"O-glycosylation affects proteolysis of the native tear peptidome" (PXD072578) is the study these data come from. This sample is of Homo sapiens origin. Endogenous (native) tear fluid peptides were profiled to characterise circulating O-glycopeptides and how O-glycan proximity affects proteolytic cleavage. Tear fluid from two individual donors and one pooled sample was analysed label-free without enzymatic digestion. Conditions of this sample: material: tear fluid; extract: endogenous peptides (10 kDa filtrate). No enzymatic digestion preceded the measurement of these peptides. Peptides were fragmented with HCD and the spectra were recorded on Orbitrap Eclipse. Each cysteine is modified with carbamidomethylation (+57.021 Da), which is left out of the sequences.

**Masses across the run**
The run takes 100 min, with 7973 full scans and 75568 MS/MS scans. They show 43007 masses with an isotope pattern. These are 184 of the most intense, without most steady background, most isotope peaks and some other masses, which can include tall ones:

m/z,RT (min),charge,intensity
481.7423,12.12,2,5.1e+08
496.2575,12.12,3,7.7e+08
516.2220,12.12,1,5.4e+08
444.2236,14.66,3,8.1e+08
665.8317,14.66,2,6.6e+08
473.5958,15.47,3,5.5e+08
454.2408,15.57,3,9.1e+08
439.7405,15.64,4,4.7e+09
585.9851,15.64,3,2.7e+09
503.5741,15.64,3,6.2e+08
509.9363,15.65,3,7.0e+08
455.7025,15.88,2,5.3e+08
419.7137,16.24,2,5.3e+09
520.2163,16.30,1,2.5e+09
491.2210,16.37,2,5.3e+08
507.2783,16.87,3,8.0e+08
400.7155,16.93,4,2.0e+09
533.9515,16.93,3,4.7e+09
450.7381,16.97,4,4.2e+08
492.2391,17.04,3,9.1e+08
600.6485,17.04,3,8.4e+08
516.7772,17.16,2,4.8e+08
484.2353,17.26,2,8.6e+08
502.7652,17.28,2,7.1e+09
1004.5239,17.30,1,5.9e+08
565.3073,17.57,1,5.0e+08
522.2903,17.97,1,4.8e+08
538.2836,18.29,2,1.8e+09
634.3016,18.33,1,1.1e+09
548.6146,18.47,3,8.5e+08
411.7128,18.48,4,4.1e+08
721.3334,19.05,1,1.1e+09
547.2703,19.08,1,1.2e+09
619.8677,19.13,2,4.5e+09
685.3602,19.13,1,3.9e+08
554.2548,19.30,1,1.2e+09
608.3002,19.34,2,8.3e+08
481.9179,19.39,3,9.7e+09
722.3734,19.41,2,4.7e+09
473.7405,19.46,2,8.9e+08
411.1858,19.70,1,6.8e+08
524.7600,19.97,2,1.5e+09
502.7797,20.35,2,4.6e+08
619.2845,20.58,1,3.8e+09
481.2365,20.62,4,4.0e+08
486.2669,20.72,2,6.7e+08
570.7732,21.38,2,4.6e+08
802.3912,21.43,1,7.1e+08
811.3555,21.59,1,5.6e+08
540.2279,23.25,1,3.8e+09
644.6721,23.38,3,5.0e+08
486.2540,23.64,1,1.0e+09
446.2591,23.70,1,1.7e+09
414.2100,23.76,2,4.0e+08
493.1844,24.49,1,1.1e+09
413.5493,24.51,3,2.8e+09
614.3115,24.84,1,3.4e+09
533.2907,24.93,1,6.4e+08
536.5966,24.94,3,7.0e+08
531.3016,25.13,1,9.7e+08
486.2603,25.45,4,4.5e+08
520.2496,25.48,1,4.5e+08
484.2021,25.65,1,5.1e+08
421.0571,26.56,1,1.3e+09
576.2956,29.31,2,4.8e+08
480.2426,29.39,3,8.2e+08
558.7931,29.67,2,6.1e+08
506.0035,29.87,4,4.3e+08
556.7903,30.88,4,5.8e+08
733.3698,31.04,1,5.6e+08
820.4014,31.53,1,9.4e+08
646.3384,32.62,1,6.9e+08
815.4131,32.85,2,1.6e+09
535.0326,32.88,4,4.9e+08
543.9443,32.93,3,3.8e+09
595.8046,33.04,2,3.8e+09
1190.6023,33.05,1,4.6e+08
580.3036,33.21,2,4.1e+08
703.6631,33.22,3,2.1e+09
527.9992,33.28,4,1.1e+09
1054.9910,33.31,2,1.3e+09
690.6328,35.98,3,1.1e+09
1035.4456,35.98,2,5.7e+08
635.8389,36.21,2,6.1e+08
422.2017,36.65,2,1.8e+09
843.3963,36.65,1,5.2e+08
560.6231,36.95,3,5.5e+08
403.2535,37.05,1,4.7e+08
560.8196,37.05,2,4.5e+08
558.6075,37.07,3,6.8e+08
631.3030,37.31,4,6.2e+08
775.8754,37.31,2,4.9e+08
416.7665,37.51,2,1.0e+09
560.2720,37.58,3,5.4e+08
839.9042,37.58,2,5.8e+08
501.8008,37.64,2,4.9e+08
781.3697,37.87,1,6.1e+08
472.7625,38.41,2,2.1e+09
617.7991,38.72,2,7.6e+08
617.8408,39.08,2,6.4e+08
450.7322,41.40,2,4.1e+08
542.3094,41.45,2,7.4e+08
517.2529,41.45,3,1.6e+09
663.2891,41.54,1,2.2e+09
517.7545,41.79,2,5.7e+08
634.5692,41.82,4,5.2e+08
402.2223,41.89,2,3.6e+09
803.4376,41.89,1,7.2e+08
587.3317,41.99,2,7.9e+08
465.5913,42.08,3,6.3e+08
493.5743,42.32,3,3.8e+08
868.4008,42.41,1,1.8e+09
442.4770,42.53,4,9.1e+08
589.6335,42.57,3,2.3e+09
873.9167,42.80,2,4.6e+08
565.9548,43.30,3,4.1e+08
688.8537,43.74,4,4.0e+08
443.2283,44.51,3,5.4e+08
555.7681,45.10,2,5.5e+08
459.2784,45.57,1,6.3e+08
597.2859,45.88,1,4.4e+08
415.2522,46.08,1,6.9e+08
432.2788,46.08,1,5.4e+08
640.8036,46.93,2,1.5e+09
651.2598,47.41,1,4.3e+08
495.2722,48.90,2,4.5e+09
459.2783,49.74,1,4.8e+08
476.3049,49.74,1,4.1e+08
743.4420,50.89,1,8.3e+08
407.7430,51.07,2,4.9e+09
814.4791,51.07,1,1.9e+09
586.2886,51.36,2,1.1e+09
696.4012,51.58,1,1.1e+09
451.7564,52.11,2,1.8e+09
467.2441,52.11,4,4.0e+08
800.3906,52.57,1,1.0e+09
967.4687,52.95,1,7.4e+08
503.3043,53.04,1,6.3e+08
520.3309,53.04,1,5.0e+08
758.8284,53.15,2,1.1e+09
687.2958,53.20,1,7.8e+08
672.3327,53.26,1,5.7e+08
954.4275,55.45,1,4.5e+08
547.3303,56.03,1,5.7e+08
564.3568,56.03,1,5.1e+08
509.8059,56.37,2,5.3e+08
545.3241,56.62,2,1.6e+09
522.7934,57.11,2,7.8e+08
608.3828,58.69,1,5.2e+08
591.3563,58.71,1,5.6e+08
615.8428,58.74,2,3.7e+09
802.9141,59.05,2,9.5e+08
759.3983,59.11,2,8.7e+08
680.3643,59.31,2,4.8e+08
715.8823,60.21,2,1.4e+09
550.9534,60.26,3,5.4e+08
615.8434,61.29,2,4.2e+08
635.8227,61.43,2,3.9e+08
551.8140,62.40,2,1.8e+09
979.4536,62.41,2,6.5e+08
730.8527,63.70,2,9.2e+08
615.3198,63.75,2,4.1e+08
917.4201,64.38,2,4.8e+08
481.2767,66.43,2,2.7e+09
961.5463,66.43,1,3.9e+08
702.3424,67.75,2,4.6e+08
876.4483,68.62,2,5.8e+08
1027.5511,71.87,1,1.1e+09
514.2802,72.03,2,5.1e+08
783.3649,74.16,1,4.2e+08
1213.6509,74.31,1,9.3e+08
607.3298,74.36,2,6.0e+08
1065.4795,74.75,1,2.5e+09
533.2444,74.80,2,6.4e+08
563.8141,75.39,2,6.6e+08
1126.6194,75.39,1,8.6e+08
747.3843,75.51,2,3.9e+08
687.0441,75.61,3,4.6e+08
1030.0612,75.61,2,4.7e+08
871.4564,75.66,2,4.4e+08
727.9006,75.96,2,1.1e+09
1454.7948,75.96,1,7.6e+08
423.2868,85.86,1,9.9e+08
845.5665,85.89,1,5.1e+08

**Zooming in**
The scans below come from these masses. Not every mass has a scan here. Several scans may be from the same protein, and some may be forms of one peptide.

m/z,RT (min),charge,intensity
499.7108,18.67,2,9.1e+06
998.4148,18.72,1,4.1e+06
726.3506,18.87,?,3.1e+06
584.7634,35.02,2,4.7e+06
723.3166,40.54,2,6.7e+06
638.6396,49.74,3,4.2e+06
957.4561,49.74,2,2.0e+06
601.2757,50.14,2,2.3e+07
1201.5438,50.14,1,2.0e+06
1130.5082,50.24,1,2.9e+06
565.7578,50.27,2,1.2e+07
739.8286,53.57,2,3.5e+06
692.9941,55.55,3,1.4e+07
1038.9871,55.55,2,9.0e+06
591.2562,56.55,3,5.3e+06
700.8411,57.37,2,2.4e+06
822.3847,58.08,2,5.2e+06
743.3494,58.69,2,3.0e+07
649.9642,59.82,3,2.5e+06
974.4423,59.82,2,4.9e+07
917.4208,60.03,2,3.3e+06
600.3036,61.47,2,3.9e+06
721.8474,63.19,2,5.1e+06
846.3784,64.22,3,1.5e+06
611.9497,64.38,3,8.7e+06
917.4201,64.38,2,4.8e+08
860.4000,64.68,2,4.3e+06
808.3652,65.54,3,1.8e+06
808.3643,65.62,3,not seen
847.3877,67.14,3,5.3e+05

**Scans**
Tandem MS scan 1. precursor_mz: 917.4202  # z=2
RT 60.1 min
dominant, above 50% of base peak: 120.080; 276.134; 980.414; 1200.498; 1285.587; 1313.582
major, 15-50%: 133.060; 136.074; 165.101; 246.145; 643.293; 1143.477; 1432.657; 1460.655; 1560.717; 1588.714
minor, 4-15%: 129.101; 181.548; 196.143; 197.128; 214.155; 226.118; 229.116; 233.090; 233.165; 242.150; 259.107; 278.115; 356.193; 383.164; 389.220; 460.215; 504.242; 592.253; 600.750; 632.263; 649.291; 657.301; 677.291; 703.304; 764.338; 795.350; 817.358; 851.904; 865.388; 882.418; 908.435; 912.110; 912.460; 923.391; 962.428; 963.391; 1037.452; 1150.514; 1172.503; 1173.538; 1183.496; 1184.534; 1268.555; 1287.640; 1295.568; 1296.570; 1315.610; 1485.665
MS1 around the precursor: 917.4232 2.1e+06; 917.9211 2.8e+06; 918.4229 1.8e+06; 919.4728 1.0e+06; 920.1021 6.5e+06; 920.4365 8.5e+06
Best candidate: YNAGDRSTDYGIFQIN (near certain)
Peak assignments:
b12 1313.582
b11 1200.498
imm(F) 120.080
a12 1285.587
b9 980.414
int(FQ) 276.134
b13 1460.655
imm(Y) 136.074
b14 1588.714
a13 1432.657
y1 133.060
y2 246.145
b10 1143.477
a14 1560.717
b2 278.115
a11 1172.503
int(IFQ) 389.220
b11++ 600.750
y3-H2O 356.193
b8 865.388
int(QI-CO) 214.155
b12++ 657.301
int(QI) 242.150
b9-NH3 963.391
b12-NH3 1296.570
int(DRST) 460.215
precursor-H2O++ 908.435
y2-NH3 229.116
y4-NH3 504.242
b12-H2O 1295.568
b7 764.338

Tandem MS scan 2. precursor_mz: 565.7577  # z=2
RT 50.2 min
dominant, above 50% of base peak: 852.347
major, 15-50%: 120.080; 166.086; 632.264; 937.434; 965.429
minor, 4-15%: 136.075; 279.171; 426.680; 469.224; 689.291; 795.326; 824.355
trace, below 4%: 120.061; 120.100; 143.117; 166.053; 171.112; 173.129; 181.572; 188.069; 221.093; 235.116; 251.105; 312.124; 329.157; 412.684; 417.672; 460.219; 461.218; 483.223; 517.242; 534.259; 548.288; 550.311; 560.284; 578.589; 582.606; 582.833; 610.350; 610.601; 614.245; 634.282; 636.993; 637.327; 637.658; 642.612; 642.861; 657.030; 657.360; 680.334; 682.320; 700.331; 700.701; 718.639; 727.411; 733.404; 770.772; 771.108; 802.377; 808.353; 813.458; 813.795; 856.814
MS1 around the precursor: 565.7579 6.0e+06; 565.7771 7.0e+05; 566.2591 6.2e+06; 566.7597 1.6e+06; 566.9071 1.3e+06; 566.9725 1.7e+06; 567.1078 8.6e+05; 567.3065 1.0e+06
Best candidate: GDRSTDYGIF (near certain)
Peak assignments:
b8 852.347
y1 166.086
b9 965.429
imm(F) 120.080
a9 937.434
b6 632.264
imm(Y) 136.075
a8 824.355
b7 795.326
y2 279.171
b8++ 426.680
int(GI-CO) 143.117
y7 802.377
b3 329.157
b6-H2O 614.245
b8-H2O++ 417.672
b9++ 483.223
b5 517.242
int(GI) 171.112
int(YG) 221.093

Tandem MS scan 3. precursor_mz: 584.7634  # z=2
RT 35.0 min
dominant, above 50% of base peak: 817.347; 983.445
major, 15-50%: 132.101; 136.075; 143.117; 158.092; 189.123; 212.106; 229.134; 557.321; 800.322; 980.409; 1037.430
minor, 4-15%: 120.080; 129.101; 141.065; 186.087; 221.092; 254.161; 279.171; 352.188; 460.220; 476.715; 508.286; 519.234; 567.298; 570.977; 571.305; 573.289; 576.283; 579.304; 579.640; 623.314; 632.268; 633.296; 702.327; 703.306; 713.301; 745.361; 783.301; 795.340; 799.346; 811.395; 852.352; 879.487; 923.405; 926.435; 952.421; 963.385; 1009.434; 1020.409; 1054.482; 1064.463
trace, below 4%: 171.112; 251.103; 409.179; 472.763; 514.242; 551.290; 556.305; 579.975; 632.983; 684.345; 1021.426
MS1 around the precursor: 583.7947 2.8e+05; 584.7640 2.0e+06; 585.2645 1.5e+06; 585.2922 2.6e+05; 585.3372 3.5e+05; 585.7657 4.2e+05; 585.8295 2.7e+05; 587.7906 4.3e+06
Best candidate: NAGDRSTDYGI (near certain)
Peak assignments:
b8 817.347
y9 983.445
imm(Y) 136.075
b10 1037.430
b9 980.409
y2 189.123
a2 158.092
y1 132.101
b8-NH3 800.322
b2 186.087
b10-NH3 1020.409
b9-NH3 963.385
a10 1009.434
y7 811.395
int(YG) 221.092
b7 702.327
y8 926.435
y10 1054.482
int(DRST) 460.220
y3 352.188
b8-H2O 799.346
y10-NH3++ 519.234
b8++ 409.179
y2-H2O 171.112
b5 514.242

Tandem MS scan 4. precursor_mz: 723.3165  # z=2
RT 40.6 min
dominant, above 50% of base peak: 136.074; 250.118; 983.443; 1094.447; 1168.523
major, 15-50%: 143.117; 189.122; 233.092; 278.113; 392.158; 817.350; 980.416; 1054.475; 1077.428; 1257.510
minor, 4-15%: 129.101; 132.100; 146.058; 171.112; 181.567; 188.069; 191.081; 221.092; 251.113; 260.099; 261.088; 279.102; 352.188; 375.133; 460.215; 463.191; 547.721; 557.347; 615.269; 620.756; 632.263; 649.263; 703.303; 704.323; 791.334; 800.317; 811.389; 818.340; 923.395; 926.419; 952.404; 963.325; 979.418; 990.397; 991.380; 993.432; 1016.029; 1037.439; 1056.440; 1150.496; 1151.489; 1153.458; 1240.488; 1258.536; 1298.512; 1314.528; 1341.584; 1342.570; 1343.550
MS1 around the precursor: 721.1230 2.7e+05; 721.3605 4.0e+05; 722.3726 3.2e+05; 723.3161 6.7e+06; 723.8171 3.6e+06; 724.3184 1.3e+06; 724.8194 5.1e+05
Against scan 3, the neutral mass is about 277.11 Da heavier. The peaks in common include scan 3's y1, y2, y3, y7, y8, y9 and y10. Moved by the same mass, divided by the ion's charge: scan 3's b2 to 463.191 (b4 here), b5 to 791.334 (b7 here), b7 to 979.418 (b9 here), b8 to 1094.447 (b10 here), b8++ to 547.721 (b10++ here).
Best candidate: NYNAGDRSTDYGI (near certain)
Peak assignments:
y11 1168.523
a2 250.118
imm(Y) 136.074
b10 1094.447
y9 983.443
y10 1054.475
b2 278.113
y2 189.122
b3 392.158
b10-NH3 1077.428
b11 1257.510
y11-NH3 1151.489
b12 1314.528
b2-NH3 261.088
y7 811.389
y10-NH3 1037.439
y1 132.100
y3 352.188
b3-NH3 375.133
b4 463.191
y8 926.419
int(YG) 221.092
b9 979.418
b12-NH3++ 649.263
y11-H2O 1150.496
b11-NH3 1240.488
b7 791.334
y2-H2O 171.112
b10++ 547.721
int(DRST) 460.215
b2-H2O 260.099

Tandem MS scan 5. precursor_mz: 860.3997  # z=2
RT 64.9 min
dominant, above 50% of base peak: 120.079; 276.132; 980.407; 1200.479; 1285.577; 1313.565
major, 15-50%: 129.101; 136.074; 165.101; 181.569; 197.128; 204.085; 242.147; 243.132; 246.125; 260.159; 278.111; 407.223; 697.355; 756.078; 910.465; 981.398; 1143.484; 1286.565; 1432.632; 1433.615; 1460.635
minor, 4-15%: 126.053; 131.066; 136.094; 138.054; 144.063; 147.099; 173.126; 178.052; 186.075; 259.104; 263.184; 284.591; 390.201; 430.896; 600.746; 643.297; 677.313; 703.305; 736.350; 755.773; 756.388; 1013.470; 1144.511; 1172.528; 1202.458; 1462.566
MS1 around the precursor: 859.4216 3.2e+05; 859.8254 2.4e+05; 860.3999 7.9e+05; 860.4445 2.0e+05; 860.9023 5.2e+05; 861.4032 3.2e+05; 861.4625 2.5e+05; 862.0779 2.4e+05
Relative to scan 1, the neutral mass is about 114.04 Da lighter. Recurring here: scan 1's b2, b9, b10, b11, b11++, b12 and b13.
Best candidate: YNAGDRSTDYGIFQI (near certain)
Peak assignments:
imm(F) 120.079
b12 1313.565
b11 1200.479
b9 980.407
a12 1285.577
int(FQ) 276.132
b13 1460.635
y2-H2O 242.147
imm(Y) 136.074
a13 1432.632
y2-NH3 243.132
y2 260.159
y3 407.223
b10 1143.484
b2 278.111
y3-NH3 390.201
y12-H2O++ 677.313
b11++ 600.746

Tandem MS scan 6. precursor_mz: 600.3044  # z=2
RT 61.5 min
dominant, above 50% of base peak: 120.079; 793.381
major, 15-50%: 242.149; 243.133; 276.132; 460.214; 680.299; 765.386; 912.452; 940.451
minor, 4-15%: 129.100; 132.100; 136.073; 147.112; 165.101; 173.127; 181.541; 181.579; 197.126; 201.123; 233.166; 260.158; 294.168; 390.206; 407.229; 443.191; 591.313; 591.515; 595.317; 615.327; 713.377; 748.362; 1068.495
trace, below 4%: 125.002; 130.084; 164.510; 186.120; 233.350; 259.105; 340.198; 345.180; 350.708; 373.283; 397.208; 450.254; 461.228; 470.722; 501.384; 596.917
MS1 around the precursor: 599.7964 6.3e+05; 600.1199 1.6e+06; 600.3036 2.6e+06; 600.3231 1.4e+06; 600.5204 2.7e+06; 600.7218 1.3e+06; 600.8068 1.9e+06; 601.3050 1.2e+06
Relative to scan 5, this peptide measures about 520.19 Da lighter. Shared peaks include that scan's y2 and y3. Moved by the same mass: that scan's b9 to 460.214 (b4 here), b11 to 680.299 (b6 here), b12 to 793.381 (b7 here), b13 to 940.451 (b8 here).
Best candidate: RSTDYGIFQI (near certain)
Peak assignments:
b7 793.381
imm(F) 120.079
a7 765.386
b8 940.451
b6 680.299
int(FQ) 276.132
a8 912.452
y2-H2O 242.149
b4 460.214
y2-NH3 243.133
b9 1068.495
y3-NH3 390.206
y1 132.100
y2 260.158
b4-NH3 443.191
y3 407.229
imm(Y) 136.073
b8++ 470.722

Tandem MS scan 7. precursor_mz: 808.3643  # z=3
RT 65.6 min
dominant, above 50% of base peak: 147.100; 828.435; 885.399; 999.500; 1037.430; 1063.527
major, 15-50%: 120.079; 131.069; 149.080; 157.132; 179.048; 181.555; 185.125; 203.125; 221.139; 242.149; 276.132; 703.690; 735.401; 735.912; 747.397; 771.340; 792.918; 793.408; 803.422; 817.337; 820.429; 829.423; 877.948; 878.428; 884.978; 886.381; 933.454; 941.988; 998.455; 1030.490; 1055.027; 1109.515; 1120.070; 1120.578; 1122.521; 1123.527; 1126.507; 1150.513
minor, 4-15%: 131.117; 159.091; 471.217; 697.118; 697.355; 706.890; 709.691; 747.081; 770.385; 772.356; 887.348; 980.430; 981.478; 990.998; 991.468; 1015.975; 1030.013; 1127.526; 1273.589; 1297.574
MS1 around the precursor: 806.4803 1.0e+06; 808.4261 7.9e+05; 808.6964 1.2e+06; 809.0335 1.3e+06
Best candidate: NAGDRSTDYGIFQINSRYWC (very likely)
Peak assignments:
b10 1037.430
b11 1150.513
y7 998.455
imm(F) 120.079
a11 13C 1123.527
y8 1126.507
b8 817.337
a11 1122.521
y1 179.048
b12 1297.574
y7-H2O 980.430
y9 1273.589
imm(W) 159.091

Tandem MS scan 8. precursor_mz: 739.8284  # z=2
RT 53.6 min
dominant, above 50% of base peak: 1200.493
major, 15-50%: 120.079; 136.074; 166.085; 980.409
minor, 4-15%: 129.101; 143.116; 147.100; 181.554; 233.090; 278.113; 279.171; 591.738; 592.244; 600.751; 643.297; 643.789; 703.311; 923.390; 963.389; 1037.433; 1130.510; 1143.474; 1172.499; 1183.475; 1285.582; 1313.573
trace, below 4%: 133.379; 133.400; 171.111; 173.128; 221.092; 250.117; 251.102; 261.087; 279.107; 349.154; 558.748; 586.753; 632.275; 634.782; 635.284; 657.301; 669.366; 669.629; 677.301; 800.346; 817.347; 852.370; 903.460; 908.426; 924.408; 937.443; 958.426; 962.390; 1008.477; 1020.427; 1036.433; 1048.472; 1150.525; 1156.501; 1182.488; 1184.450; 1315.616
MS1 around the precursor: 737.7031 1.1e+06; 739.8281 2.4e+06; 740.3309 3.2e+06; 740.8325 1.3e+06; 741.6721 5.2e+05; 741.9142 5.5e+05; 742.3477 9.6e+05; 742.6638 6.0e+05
Compared with scan 5, the neutral mass is about 241.14 Da lighter. The peaks in common include scan 5's b2, b9, b10, b11, b11++ and b12. Shifted by that mass: that scan's y3 to 166.085 (y1 here).
Best candidate: YNAGDRSTDYGIF (near certain)
Peak assignments:
b11 1200.493
imm(Y) 136.074
b9 980.409
imm(F) 120.079
y1 166.085
b2 278.113
b12 1313.573
b10 1143.474
a11 1172.499
a12 1285.582
b11++ 600.751
b11-NH3 1183.475
y10 1130.510
b11-NH3++ 592.244
b9-NH3 963.389
y2 279.171
b11-H2O++ 591.738
b9-H2O 962.390
b2-NH3 261.087
int(YG) 221.092
y12 1315.616
b6 677.301
b12++ 657.301
b3 349.154
a2 250.117
b11-H2O 1182.488

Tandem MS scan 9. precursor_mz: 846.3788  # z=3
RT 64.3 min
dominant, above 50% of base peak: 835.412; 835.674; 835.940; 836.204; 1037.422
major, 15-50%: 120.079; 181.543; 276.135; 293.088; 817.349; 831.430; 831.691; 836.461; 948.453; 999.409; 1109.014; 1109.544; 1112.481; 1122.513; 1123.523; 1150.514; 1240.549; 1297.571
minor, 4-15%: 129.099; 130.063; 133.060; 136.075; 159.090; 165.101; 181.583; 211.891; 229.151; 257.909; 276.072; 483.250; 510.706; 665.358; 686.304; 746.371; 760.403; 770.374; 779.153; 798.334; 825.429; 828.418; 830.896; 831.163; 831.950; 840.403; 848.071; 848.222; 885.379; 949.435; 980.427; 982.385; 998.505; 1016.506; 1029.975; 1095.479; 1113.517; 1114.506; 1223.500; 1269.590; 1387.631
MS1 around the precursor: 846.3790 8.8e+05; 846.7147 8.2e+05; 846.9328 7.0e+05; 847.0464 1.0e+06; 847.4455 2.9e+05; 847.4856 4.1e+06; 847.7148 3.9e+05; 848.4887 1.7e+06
Relative to scan 7, this peptide measures about 114.04 Da heavier. Shared peaks include that scan's b8, b10, b11 and b12. Moved by the same mass: scan 7's y1 to 293.088 (y2 here), y7 to 1112.481 (y8 here), y8 to 1240.549 (y9 here), y9 to 1387.631 (y10 here).
Best candidate: NAGDRSTDYGIFQINSRYWCN (near certain)
Peak assignments:
b10 1037.422
y7 999.409
b11 1150.514
b8 817.349
imm(F) 120.079
y2 293.088
b17++ 948.453
y8 1112.481
a11 1122.513
y9 1240.549
b12 1297.571
b18++ 1029.975
y7-NH3 982.385
y10 1387.631
y6 885.379
b19-NH3++ 1114.506
y8-NH3 1095.479
imm(W) 159.090
a12 1269.590
y1 133.060
imm(Y) 136.075
y12-H2O++ 770.374
y5 798.334
b10-NH3++ 510.706

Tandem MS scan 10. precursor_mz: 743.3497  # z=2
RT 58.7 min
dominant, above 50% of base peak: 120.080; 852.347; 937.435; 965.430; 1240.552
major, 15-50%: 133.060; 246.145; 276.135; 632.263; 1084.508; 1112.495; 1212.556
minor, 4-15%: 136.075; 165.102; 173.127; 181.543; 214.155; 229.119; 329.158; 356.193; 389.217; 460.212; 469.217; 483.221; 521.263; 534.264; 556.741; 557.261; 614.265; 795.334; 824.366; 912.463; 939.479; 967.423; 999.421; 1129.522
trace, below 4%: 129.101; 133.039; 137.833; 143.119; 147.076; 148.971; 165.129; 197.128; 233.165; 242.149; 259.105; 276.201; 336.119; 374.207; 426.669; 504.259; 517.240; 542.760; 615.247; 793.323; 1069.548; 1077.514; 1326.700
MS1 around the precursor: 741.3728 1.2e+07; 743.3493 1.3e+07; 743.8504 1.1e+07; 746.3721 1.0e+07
Compared with scan 1, the neutral mass is about 348.14 Da lighter. Recurring here: scan 1's y1 and y2. Moved by the same mass: that scan's b8 to 517.240 (b5 here), b9 to 632.263 (b6 here), b10 to 795.334 (b7 here), b11 to 852.347 (b8 here), b12 to 965.430 (b9 here).
Best candidate: GDRSTDYGIFQIN (near certain)
Peak assignments:
b9 965.430
b11 1240.552
imm(F) 120.080
a9 937.435
b8 852.347
int(FQ) 276.135
b6 632.263
b10 1112.495
y1 133.060
a10 1084.508
y2 246.145
a11 1212.556
b7 795.334
imm(Y) 136.075
y3-H2O 356.193
b9++ 483.221
b3 329.158
int(IFQ) 389.217
int(QI-CO) 214.155
y2-NH3 229.119
y4 521.263
int(DRST) 460.212
b6-H2O 614.265
int(DYG) 336.119
int(QI) 242.149
b5 517.240
y3 374.207
b6-NH3 615.247

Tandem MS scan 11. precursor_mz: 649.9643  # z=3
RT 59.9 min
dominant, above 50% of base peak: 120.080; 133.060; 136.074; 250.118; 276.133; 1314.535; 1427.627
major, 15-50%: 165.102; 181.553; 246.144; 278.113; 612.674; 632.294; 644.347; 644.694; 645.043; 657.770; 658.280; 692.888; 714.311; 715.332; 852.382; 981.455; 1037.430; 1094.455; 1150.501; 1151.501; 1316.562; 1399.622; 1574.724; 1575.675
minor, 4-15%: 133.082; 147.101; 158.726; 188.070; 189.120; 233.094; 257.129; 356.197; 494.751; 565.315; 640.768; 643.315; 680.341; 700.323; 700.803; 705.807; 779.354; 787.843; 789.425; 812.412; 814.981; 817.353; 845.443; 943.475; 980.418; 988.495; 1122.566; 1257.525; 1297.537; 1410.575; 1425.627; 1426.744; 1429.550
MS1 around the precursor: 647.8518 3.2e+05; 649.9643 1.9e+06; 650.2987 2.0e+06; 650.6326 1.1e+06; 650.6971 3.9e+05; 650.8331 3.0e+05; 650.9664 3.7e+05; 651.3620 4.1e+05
Against scan 1, this peptide measures about 114.05 Da heavier. Shared peaks include that scan's y1 and y2. Moved by the same mass, divided by the ion's charge: that scan's b9 to 1094.455 (b10 here), b10 to 1257.525 (b11 here), b11 to 1314.535 (b12 here), b11++ to 657.770 (b12++ here), b12 to 1427.627 (b13 here).
Best candidate: NYNAGDRSTDYGIFQIN (near certain)
Peak assignments:
b12 1314.535
imm(F) 120.080
y1 133.060
int(FQ) 276.133
imm(Y) 136.074
b13 1427.627
a2 250.118
b12++ 657.770
y2 246.144
b10 1094.455
b2 278.113
b13++ 714.311
a13 1399.622
b13-NH3 1410.575
b14++ 787.843
b11 1257.525
b13-NH3++ 705.807

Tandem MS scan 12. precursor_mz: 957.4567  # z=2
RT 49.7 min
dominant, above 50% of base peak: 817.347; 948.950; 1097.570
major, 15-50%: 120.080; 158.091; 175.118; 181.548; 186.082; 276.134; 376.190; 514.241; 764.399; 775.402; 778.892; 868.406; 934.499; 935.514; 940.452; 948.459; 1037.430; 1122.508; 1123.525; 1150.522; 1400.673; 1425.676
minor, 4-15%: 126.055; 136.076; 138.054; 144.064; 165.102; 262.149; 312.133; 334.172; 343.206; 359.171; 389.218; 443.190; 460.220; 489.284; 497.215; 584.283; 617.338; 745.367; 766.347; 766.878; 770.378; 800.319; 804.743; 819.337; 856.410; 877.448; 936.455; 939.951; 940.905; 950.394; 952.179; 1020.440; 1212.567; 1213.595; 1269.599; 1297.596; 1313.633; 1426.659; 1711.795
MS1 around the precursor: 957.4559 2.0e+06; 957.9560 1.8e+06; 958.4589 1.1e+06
Compared with scan 7, this peptide measures about 509.17 Da lighter. Recurring here: that scan's b8, b10, b11 and b12. Shifted by that mass: that scan's y7 to 489.284 (y4 here), y8 to 617.338 (y5 here), y9 to 764.399 (y6 here).
Best candidate: NAGDRSTDYGIFQINSR (near certain)
Peak assignments:
b8 817.347
y9 1097.570
precursor-NH3++ 948.950
y13++ 778.892
imm(F) 120.080
b10 1037.430
y8 934.499
y12 1400.673
a2 158.091
b11 1150.522
int(FQ) 276.134
y6 764.399
precursor-H2O++ 948.459
a11 1122.508
y1 175.118
y3 376.190
b5 514.241
b12 1297.596
b8-NH3 800.319
y3-NH3 359.171
y11 1313.633
imm(Y) 136.076
y5 617.338
y2 262.149
y13-NH3++ 770.378
y15-NH3++ 856.410
y4 489.284
y15-NH3 1711.795
b5-NH3 497.215
int(IFQ) 389.218

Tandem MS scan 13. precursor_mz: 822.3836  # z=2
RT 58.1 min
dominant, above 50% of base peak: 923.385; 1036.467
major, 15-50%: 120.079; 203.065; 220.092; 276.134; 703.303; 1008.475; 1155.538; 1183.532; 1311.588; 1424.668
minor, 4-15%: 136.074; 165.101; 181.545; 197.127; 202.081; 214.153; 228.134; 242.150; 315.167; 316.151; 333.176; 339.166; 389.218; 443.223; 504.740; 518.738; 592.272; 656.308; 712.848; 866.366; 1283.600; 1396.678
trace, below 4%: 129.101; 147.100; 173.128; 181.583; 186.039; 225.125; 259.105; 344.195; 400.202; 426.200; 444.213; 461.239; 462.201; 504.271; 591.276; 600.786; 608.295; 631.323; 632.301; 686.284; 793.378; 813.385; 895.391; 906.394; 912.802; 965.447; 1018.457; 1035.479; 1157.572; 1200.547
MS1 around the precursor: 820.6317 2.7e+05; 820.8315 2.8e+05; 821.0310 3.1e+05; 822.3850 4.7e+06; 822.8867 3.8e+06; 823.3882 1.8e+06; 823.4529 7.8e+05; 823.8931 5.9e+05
Best candidate: AGDRSTDYGIFQINS (near certain)
Peak assignments:
b10 1036.467
b9 923.385
b12 1311.588
a10 1008.475
imm(F) 120.079
b11 1183.532
b7 703.303
int(FQ) 276.134
a11 1155.538
y2 220.092
y2-NH3 203.065
b13 1424.668
a13 1396.678
a12 1283.600
b8 866.366
b12++ 656.308
y2-H2O 202.081
int(IN) 228.134
b11++ 592.272
y3 333.176
b10++ 518.738
imm(Y) 136.074
y3-H2O 315.167
b13++ 712.848
int(QI-CO) 214.153
y3-NH3 316.151
int(IFQ) 389.218
y4-H2O 443.223
int(QI) 242.150
y4 461.239
a9 895.391
y4-NH3 444.213
b9++ 462.201
b4 400.202
b10-H2O 1018.457
y5 608.295
precursor-H2O++ 813.385
y5-NH3 591.276
b7-NH3 686.284

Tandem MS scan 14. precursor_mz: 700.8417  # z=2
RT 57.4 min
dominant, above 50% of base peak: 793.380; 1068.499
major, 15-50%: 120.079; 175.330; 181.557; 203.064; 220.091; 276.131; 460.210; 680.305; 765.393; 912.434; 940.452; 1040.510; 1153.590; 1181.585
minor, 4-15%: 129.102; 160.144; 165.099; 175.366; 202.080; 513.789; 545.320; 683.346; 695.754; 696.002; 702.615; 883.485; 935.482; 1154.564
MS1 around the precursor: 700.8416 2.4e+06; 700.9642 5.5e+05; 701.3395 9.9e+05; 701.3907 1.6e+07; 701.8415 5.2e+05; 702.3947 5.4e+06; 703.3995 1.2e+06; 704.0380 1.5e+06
Relative to scan 6, this peptide measures about 201.07 Da heavier. Shared peaks include that scan's b4, b6, b7, b8 and b9.
Best candidate: RSTDYGIFQINS (near certain)
Peak assignments:
b7 793.380
b9 1068.499
b8 940.452
imm(F) 120.079
b10 1181.585
b6 680.305
int(FQ) 276.131
b4 460.210
y2 220.091
a10 1153.590
y2-NH3 203.064
a9 1040.510
y2-H2O 202.080

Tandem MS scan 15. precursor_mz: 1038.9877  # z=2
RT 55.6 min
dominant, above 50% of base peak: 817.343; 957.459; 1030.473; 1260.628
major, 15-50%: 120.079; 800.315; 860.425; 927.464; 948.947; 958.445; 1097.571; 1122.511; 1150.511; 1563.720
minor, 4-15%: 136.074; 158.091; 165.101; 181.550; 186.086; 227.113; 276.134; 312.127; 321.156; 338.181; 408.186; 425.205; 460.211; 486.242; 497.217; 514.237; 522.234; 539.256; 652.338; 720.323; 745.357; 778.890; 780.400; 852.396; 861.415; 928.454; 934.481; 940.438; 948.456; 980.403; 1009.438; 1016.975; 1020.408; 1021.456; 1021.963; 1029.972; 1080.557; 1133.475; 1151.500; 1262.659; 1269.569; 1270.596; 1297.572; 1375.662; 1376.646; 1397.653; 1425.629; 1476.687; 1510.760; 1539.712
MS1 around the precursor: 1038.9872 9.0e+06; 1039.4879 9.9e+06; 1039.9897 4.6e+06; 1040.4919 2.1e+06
Against scan 12, this peptide measures about 163.06 Da heavier. Shared peaks include scan 12's b5, b8, b11 and b12. Moved by the same mass: that scan's y1 to 338.181 (y2 here), y3 to 539.256 (y4 here), y4 to 652.338 (y5 here), y5 to 780.400 (y6 here), y6 to 927.464 (y7 here).
Best candidate: NAGDRSTDYGIFQINSRY (near certain)
Peak assignments:
b8 817.343
y10 1260.628
precursor-NH3++ 1030.473
y14++ 860.425
y9 1097.571
b11 1150.511
a11 1122.511
imm(F) 120.079
y7 927.464
b8-NH3 800.315
y13 1563.720
precursor-H2O++ 1029.972
int(FQ) 276.134
a2 158.091
b13 1425.629
b12 1297.572
y4 539.256
b17++ 948.456
b5 514.237
y5 652.338
y2-NH3 321.156
b2 186.086
y11 1375.662
y4-NH3 522.234
y12 1476.687
y6 780.400
b9 980.403
y2 338.181
int(DRST) 460.211
b10-NH3 1020.408
y3-NH3 408.186
b11-NH3 1133.475
imm(Y) 136.074
a5 486.242
b5-NH3 497.217
y9-NH3 1080.557

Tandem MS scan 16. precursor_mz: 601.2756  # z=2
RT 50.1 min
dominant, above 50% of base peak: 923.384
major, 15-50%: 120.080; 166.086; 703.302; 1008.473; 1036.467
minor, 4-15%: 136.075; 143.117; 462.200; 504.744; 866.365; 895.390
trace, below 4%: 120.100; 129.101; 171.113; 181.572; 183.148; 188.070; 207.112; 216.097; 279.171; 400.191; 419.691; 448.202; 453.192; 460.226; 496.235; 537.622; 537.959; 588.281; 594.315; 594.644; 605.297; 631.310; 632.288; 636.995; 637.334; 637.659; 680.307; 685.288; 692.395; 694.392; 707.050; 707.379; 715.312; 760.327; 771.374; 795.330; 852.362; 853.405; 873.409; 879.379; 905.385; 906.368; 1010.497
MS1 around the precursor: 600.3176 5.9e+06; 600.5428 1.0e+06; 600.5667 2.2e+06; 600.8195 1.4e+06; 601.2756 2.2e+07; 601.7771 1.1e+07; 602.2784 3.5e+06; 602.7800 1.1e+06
Compared with scan 2, this peptide measures about 71.04 Da heavier. The peaks in common include scan 2's y1 and y2. Moved by the same mass: that scan's b3 to 400.191 (b4 here), b5 to 588.281 (b6 here), b6 to 703.302 (b7 here), b7 to 866.365 (b8 here), b8 to 923.384 (b9 here).
Best candidate: AGDRSTDYGIF (near certain)
Peak assignments:
b9 923.384
b10 1036.467
b7 703.302
y1 166.086
imm(F) 120.080
a10 1008.473
a9 895.390
imm(Y) 136.075
b8 866.365
b9++ 462.200
int(GI-CO) 143.117
y2 279.171
b7-H2O 685.288
b9-H2O 905.385
b9-H2O++ 453.192
a3 216.097
b9-NH3 906.368
b4 400.191
int(GI) 171.113
b6 588.281

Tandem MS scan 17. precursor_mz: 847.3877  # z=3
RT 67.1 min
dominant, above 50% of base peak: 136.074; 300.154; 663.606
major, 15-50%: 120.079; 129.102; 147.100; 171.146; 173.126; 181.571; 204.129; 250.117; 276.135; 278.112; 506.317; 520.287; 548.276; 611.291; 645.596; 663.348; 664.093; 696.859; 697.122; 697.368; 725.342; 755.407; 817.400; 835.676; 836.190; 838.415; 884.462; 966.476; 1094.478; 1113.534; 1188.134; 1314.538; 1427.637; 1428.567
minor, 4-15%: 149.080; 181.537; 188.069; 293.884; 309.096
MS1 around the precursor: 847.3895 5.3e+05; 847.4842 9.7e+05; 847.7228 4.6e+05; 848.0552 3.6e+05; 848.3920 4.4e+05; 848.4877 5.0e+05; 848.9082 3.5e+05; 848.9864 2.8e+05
Against scan 11, the neutral mass is about 592.27 Da heavier. Recurring here: scan 11's b2, b12 and b13. Shifted by that mass: scan 11's y1 to 725.342 (y5 here), y2 to 838.415 (y6 here).
Best candidate: NYNAGDRSTDYGIFQINSRYW (very likely)
Peak assignments:
imm(Y) 136.074
y5 725.342
y6 838.415
b12 1314.538
imm(F) 120.079
y8 1113.534
y8-H2O++ 548.276
y7 966.476
b13 1427.637
a2 250.117
y4 611.291
b2 278.112

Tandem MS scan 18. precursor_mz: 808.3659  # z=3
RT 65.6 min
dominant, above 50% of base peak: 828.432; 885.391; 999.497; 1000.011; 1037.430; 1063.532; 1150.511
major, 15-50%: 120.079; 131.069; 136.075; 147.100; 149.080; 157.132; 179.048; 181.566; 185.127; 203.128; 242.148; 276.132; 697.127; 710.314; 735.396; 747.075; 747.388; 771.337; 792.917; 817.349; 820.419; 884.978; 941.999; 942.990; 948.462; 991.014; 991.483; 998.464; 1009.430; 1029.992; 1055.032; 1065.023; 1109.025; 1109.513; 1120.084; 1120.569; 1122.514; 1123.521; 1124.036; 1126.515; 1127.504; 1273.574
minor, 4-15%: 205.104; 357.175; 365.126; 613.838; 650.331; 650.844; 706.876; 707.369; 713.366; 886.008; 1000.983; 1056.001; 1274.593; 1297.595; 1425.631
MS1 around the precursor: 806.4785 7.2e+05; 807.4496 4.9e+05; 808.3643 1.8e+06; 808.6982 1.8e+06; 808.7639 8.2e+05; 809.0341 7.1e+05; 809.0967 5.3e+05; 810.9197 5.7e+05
Same precursor as scan 7 and at about the same time. Recurring here: that scan's b8, b10, b11, b12, y1, y7, y8 and y9.
Best candidate: NAGDRSTDYGIFQINSRYWC (very likely)
Peak assignments:
b10 1037.430
b11 1150.511
y7 998.464
imm(F) 120.079
y1 179.048
b8 817.349
y8 1126.515
y9 1273.574
b17++ 948.462
b18++ 1029.992
y5 771.337
imm(Y) 136.075
y2 365.126
b12 1297.595
b13 1425.631

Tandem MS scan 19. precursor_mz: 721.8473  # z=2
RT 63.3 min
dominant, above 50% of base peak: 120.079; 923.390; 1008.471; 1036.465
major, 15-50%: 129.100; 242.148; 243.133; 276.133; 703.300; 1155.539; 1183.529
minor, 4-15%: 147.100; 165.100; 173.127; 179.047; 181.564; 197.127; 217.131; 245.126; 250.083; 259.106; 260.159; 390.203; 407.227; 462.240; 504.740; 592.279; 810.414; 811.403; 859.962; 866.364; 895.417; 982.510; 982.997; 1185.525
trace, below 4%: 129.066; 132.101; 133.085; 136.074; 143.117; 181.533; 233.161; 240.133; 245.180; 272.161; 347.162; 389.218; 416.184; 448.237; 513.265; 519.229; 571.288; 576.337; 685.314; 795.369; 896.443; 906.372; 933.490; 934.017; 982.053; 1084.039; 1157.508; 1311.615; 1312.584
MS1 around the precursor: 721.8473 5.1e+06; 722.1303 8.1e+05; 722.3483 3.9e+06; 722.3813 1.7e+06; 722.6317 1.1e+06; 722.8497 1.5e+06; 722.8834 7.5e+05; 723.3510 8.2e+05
Relative to scan 13, this peptide measures about 201.07 Da lighter. Shared peaks include scan 13's b7, b8, b9, b10, b11, b11++ and b12. Shifted by that mass: scan 13's y3 to 132.101 (y1 here), y4 to 260.159 (y2 here), y5 to 407.227 (y3 here).
Best candidate: AGDRSTDYGIFQI (near certain)
Peak assignments:
b10 1036.465
imm(F) 120.079
b9 923.390
a10 1008.471
b11 1183.529
int(FQ) 276.133
b7 703.300
y2-H2O 242.148
a11 1155.539
y2-NH3 243.133
y2 260.159
b8 866.364
y3-NH3 390.203
y3 407.227
b11++ 592.279
imm(Y) 136.074
b12 1311.615
b9-NH3 906.372
y1 132.101
b2 129.066
y3-H2O 389.218

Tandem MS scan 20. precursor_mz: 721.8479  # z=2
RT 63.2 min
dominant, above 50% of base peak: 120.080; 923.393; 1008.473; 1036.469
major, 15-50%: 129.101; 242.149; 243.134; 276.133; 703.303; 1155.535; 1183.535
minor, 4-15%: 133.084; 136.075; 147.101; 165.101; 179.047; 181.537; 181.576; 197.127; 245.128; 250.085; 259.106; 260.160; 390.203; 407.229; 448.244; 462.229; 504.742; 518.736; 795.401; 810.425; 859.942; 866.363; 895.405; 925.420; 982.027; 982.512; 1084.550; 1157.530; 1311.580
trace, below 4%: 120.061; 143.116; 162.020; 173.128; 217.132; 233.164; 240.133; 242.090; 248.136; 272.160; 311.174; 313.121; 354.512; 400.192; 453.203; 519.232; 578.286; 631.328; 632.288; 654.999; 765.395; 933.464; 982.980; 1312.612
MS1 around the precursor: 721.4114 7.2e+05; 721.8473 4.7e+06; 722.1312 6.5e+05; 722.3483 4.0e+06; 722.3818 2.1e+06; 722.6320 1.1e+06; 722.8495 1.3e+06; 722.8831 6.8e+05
The same precursor as scan 19 and at about the same time. Recurring here: that scan's b7, b8, b9, b10, b11, y2 and y3.
Best candidate: AGDRSTDYGIFQI (near certain)
Peak assignments:
b10 1036.469
b9 923.393
imm(F) 120.080
a10 1008.473
int(FQ) 276.133
b11 1183.535
b7 703.303
y2-H2O 242.149
y2-NH3 243.134
a11 1155.535
y2 260.160
y3-NH3 390.203
b8 866.363
y3 407.229
b10++ 518.736
imm(Y) 136.075
b12 1311.580
b4 400.192

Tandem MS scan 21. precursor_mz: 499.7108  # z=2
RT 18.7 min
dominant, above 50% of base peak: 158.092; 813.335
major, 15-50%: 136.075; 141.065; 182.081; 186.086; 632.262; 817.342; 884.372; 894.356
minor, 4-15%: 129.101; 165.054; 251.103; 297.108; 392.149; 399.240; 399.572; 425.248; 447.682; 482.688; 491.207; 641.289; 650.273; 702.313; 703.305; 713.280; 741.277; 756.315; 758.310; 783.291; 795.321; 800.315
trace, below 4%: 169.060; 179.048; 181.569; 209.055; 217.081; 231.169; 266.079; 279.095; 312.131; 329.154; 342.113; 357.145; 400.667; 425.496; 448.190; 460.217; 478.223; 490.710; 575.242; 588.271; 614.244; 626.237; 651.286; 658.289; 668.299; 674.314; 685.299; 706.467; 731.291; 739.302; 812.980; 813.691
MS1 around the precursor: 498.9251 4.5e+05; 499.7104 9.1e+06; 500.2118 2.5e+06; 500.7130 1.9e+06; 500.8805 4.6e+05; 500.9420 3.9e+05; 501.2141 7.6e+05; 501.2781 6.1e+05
Relative to scan 3, this peptide measures about 170.11 Da lighter. The peaks in common include scan 3's b2, b7 and b8. Moved by the same mass: scan 3's y3 to 182.081 (y1 here), y7 to 641.289 (y5 here), y8 to 756.315 (y6 here), y9 to 813.335 (y7 here), y10 to 884.372 (y8 here).
Best candidate: NAGDRSTDY (near certain)
Peak assignments:
y7 813.335
a2 158.092
y1 182.081
imm(Y) 136.075
b8 817.342
b2 186.086
y8 884.372
y2 297.108
b8-NH3 800.315
y5 641.289
y6 756.315
b7 702.313
y7-H2O 795.321
int(DRST) 460.217
precursor-H2O++ 490.710
int(TD) 217.081
int(GDR) 329.154
y2-H2O 279.095
b2-NH3 169.060
b8-NH3++ 400.667

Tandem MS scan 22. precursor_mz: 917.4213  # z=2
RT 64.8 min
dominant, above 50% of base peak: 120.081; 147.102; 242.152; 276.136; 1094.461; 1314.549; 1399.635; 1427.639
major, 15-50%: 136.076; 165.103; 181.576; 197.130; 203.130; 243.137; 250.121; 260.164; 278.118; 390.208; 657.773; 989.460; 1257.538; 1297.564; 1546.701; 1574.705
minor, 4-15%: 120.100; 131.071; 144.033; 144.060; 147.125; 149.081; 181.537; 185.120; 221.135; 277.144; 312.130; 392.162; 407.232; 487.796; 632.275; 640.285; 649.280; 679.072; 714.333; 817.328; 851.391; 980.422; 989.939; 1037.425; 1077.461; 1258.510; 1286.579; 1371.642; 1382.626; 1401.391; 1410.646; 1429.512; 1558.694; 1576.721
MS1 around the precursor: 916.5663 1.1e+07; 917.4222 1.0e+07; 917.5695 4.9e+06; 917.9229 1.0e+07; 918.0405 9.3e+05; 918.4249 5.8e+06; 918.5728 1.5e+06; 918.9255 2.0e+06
Against scan 11, this peptide measures about 114.04 Da lighter. Recurring here: that scan's b2, b10, b11, b12, b12++ and b13.
Best candidate: NYNAGDRSTDYGIFQI (very likely)
Peak assignments:
imm(F) 120.081
b13 1427.639
b12 1314.549
a13 1399.635
b10 1094.461
int(FQ) 276.136
y2-H2O 242.152
b14 1574.705
y2-NH3 243.137
a14 1546.701
a2 250.121
imm(Y) 136.076
b11 1257.538
y3-NH3 390.208
y2 260.164
b2 278.118
b12++ 657.773
y3 407.232
b3 392.162
y12 1371.642
y15-H2O++ 851.391
b13++ 714.333

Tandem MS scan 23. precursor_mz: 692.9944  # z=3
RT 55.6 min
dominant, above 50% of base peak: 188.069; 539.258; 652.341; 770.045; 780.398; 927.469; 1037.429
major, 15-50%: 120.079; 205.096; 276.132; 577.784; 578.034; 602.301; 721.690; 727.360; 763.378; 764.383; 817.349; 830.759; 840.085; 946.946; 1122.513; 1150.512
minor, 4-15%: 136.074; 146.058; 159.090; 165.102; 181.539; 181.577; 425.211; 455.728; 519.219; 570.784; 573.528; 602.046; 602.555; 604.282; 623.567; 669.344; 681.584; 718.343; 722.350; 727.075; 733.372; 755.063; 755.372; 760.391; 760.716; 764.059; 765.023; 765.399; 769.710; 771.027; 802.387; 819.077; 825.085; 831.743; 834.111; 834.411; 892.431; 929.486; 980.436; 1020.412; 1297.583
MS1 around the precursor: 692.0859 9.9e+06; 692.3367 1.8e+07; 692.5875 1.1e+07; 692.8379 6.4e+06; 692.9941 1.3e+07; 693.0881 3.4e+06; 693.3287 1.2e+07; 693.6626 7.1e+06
Same neutral mass as scan 15, at another charge and at about the same time. Shared peaks include that scan's b8, b11, b12, y4, y5, y6 and y7.
Best candidate: NAGDRSTDYGIFQINSRY (very likely)
Peak assignments:
b10 1037.429
y7 927.469
y5 652.341
y6 780.398
y4 539.258
b11 1150.512
imm(F) 120.079
b8 817.349
a11 1122.513
int(FQ) 276.132
y6-NH3 763.378
imm(Y) 136.074
b10-NH3 1020.412
y7-NH3++ 455.728
b12 1297.583
b10++ 519.219
y3 425.211

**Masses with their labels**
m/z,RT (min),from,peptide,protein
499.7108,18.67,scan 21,NAGDRSTDY,LYZ
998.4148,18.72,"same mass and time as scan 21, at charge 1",NAGDRSTDY,LYZ
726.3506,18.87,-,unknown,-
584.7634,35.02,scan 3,NAGDRSTDYGI,LYZ
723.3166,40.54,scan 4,NYNAGDRSTDYGI,LYZ
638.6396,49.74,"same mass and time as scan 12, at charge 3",NAGDRSTDYGIFQINSR,LYZ
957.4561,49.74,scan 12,NAGDRSTDYGIFQINSR,LYZ
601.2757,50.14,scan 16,AGDRSTDYGIF,LYZ
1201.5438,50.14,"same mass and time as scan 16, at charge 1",AGDRSTDYGIF,LYZ
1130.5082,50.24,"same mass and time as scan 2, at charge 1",GDRSTDYGIF,LYZ
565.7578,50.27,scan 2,GDRSTDYGIF,LYZ
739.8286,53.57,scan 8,YNAGDRSTDYGIF,LYZ
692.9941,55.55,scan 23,NAGDRSTDYGIFQINSRY,LYZ
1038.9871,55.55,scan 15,NAGDRSTDYGIFQINSRY,LYZ
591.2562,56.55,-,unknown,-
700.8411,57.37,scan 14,RSTDYGIFQINS,LYZ
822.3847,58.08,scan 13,AGDRSTDYGIFQINS,LYZ
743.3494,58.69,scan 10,GDRSTDYGIFQIN,LYZ
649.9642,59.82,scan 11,NYNAGDRSTDYGIFQIN,LYZ
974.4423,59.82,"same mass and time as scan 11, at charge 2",NYNAGDRSTDYGIFQIN,LYZ
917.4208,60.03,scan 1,YNAGDRSTDYGIFQIN,LYZ
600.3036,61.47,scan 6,RSTDYGIFQI,LYZ
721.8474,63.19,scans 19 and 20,AGDRSTDYGIFQI,LYZ
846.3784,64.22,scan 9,NAGDRSTDYGIFQINSRYWCN,LYZ
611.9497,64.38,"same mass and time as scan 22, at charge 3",NYNAGDRSTDYGIFQI,LYZ
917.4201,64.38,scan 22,NYNAGDRSTDYGIFQI,LYZ
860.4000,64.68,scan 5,YNAGDRSTDYGIFQI,LYZ
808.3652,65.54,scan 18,NAGDRSTDYGIFQINSRYWC,LYZ
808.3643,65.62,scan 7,NAGDRSTDYGIFQINSRYWC,LYZ
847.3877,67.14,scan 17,NYNAGDRSTDYGIFQINSRYW,LYZ

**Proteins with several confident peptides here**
- Scans 1, 2, 3, 4, 5, 6, 7, 8, 9, 10, 11, 12, 13, 14, 15, 16, 17, 18, 19, 20, 21, 22 and 23: 20 peptides of Lysozyme C (LYZ, P61626). These scans cover residues 62-84 of its 148 residues.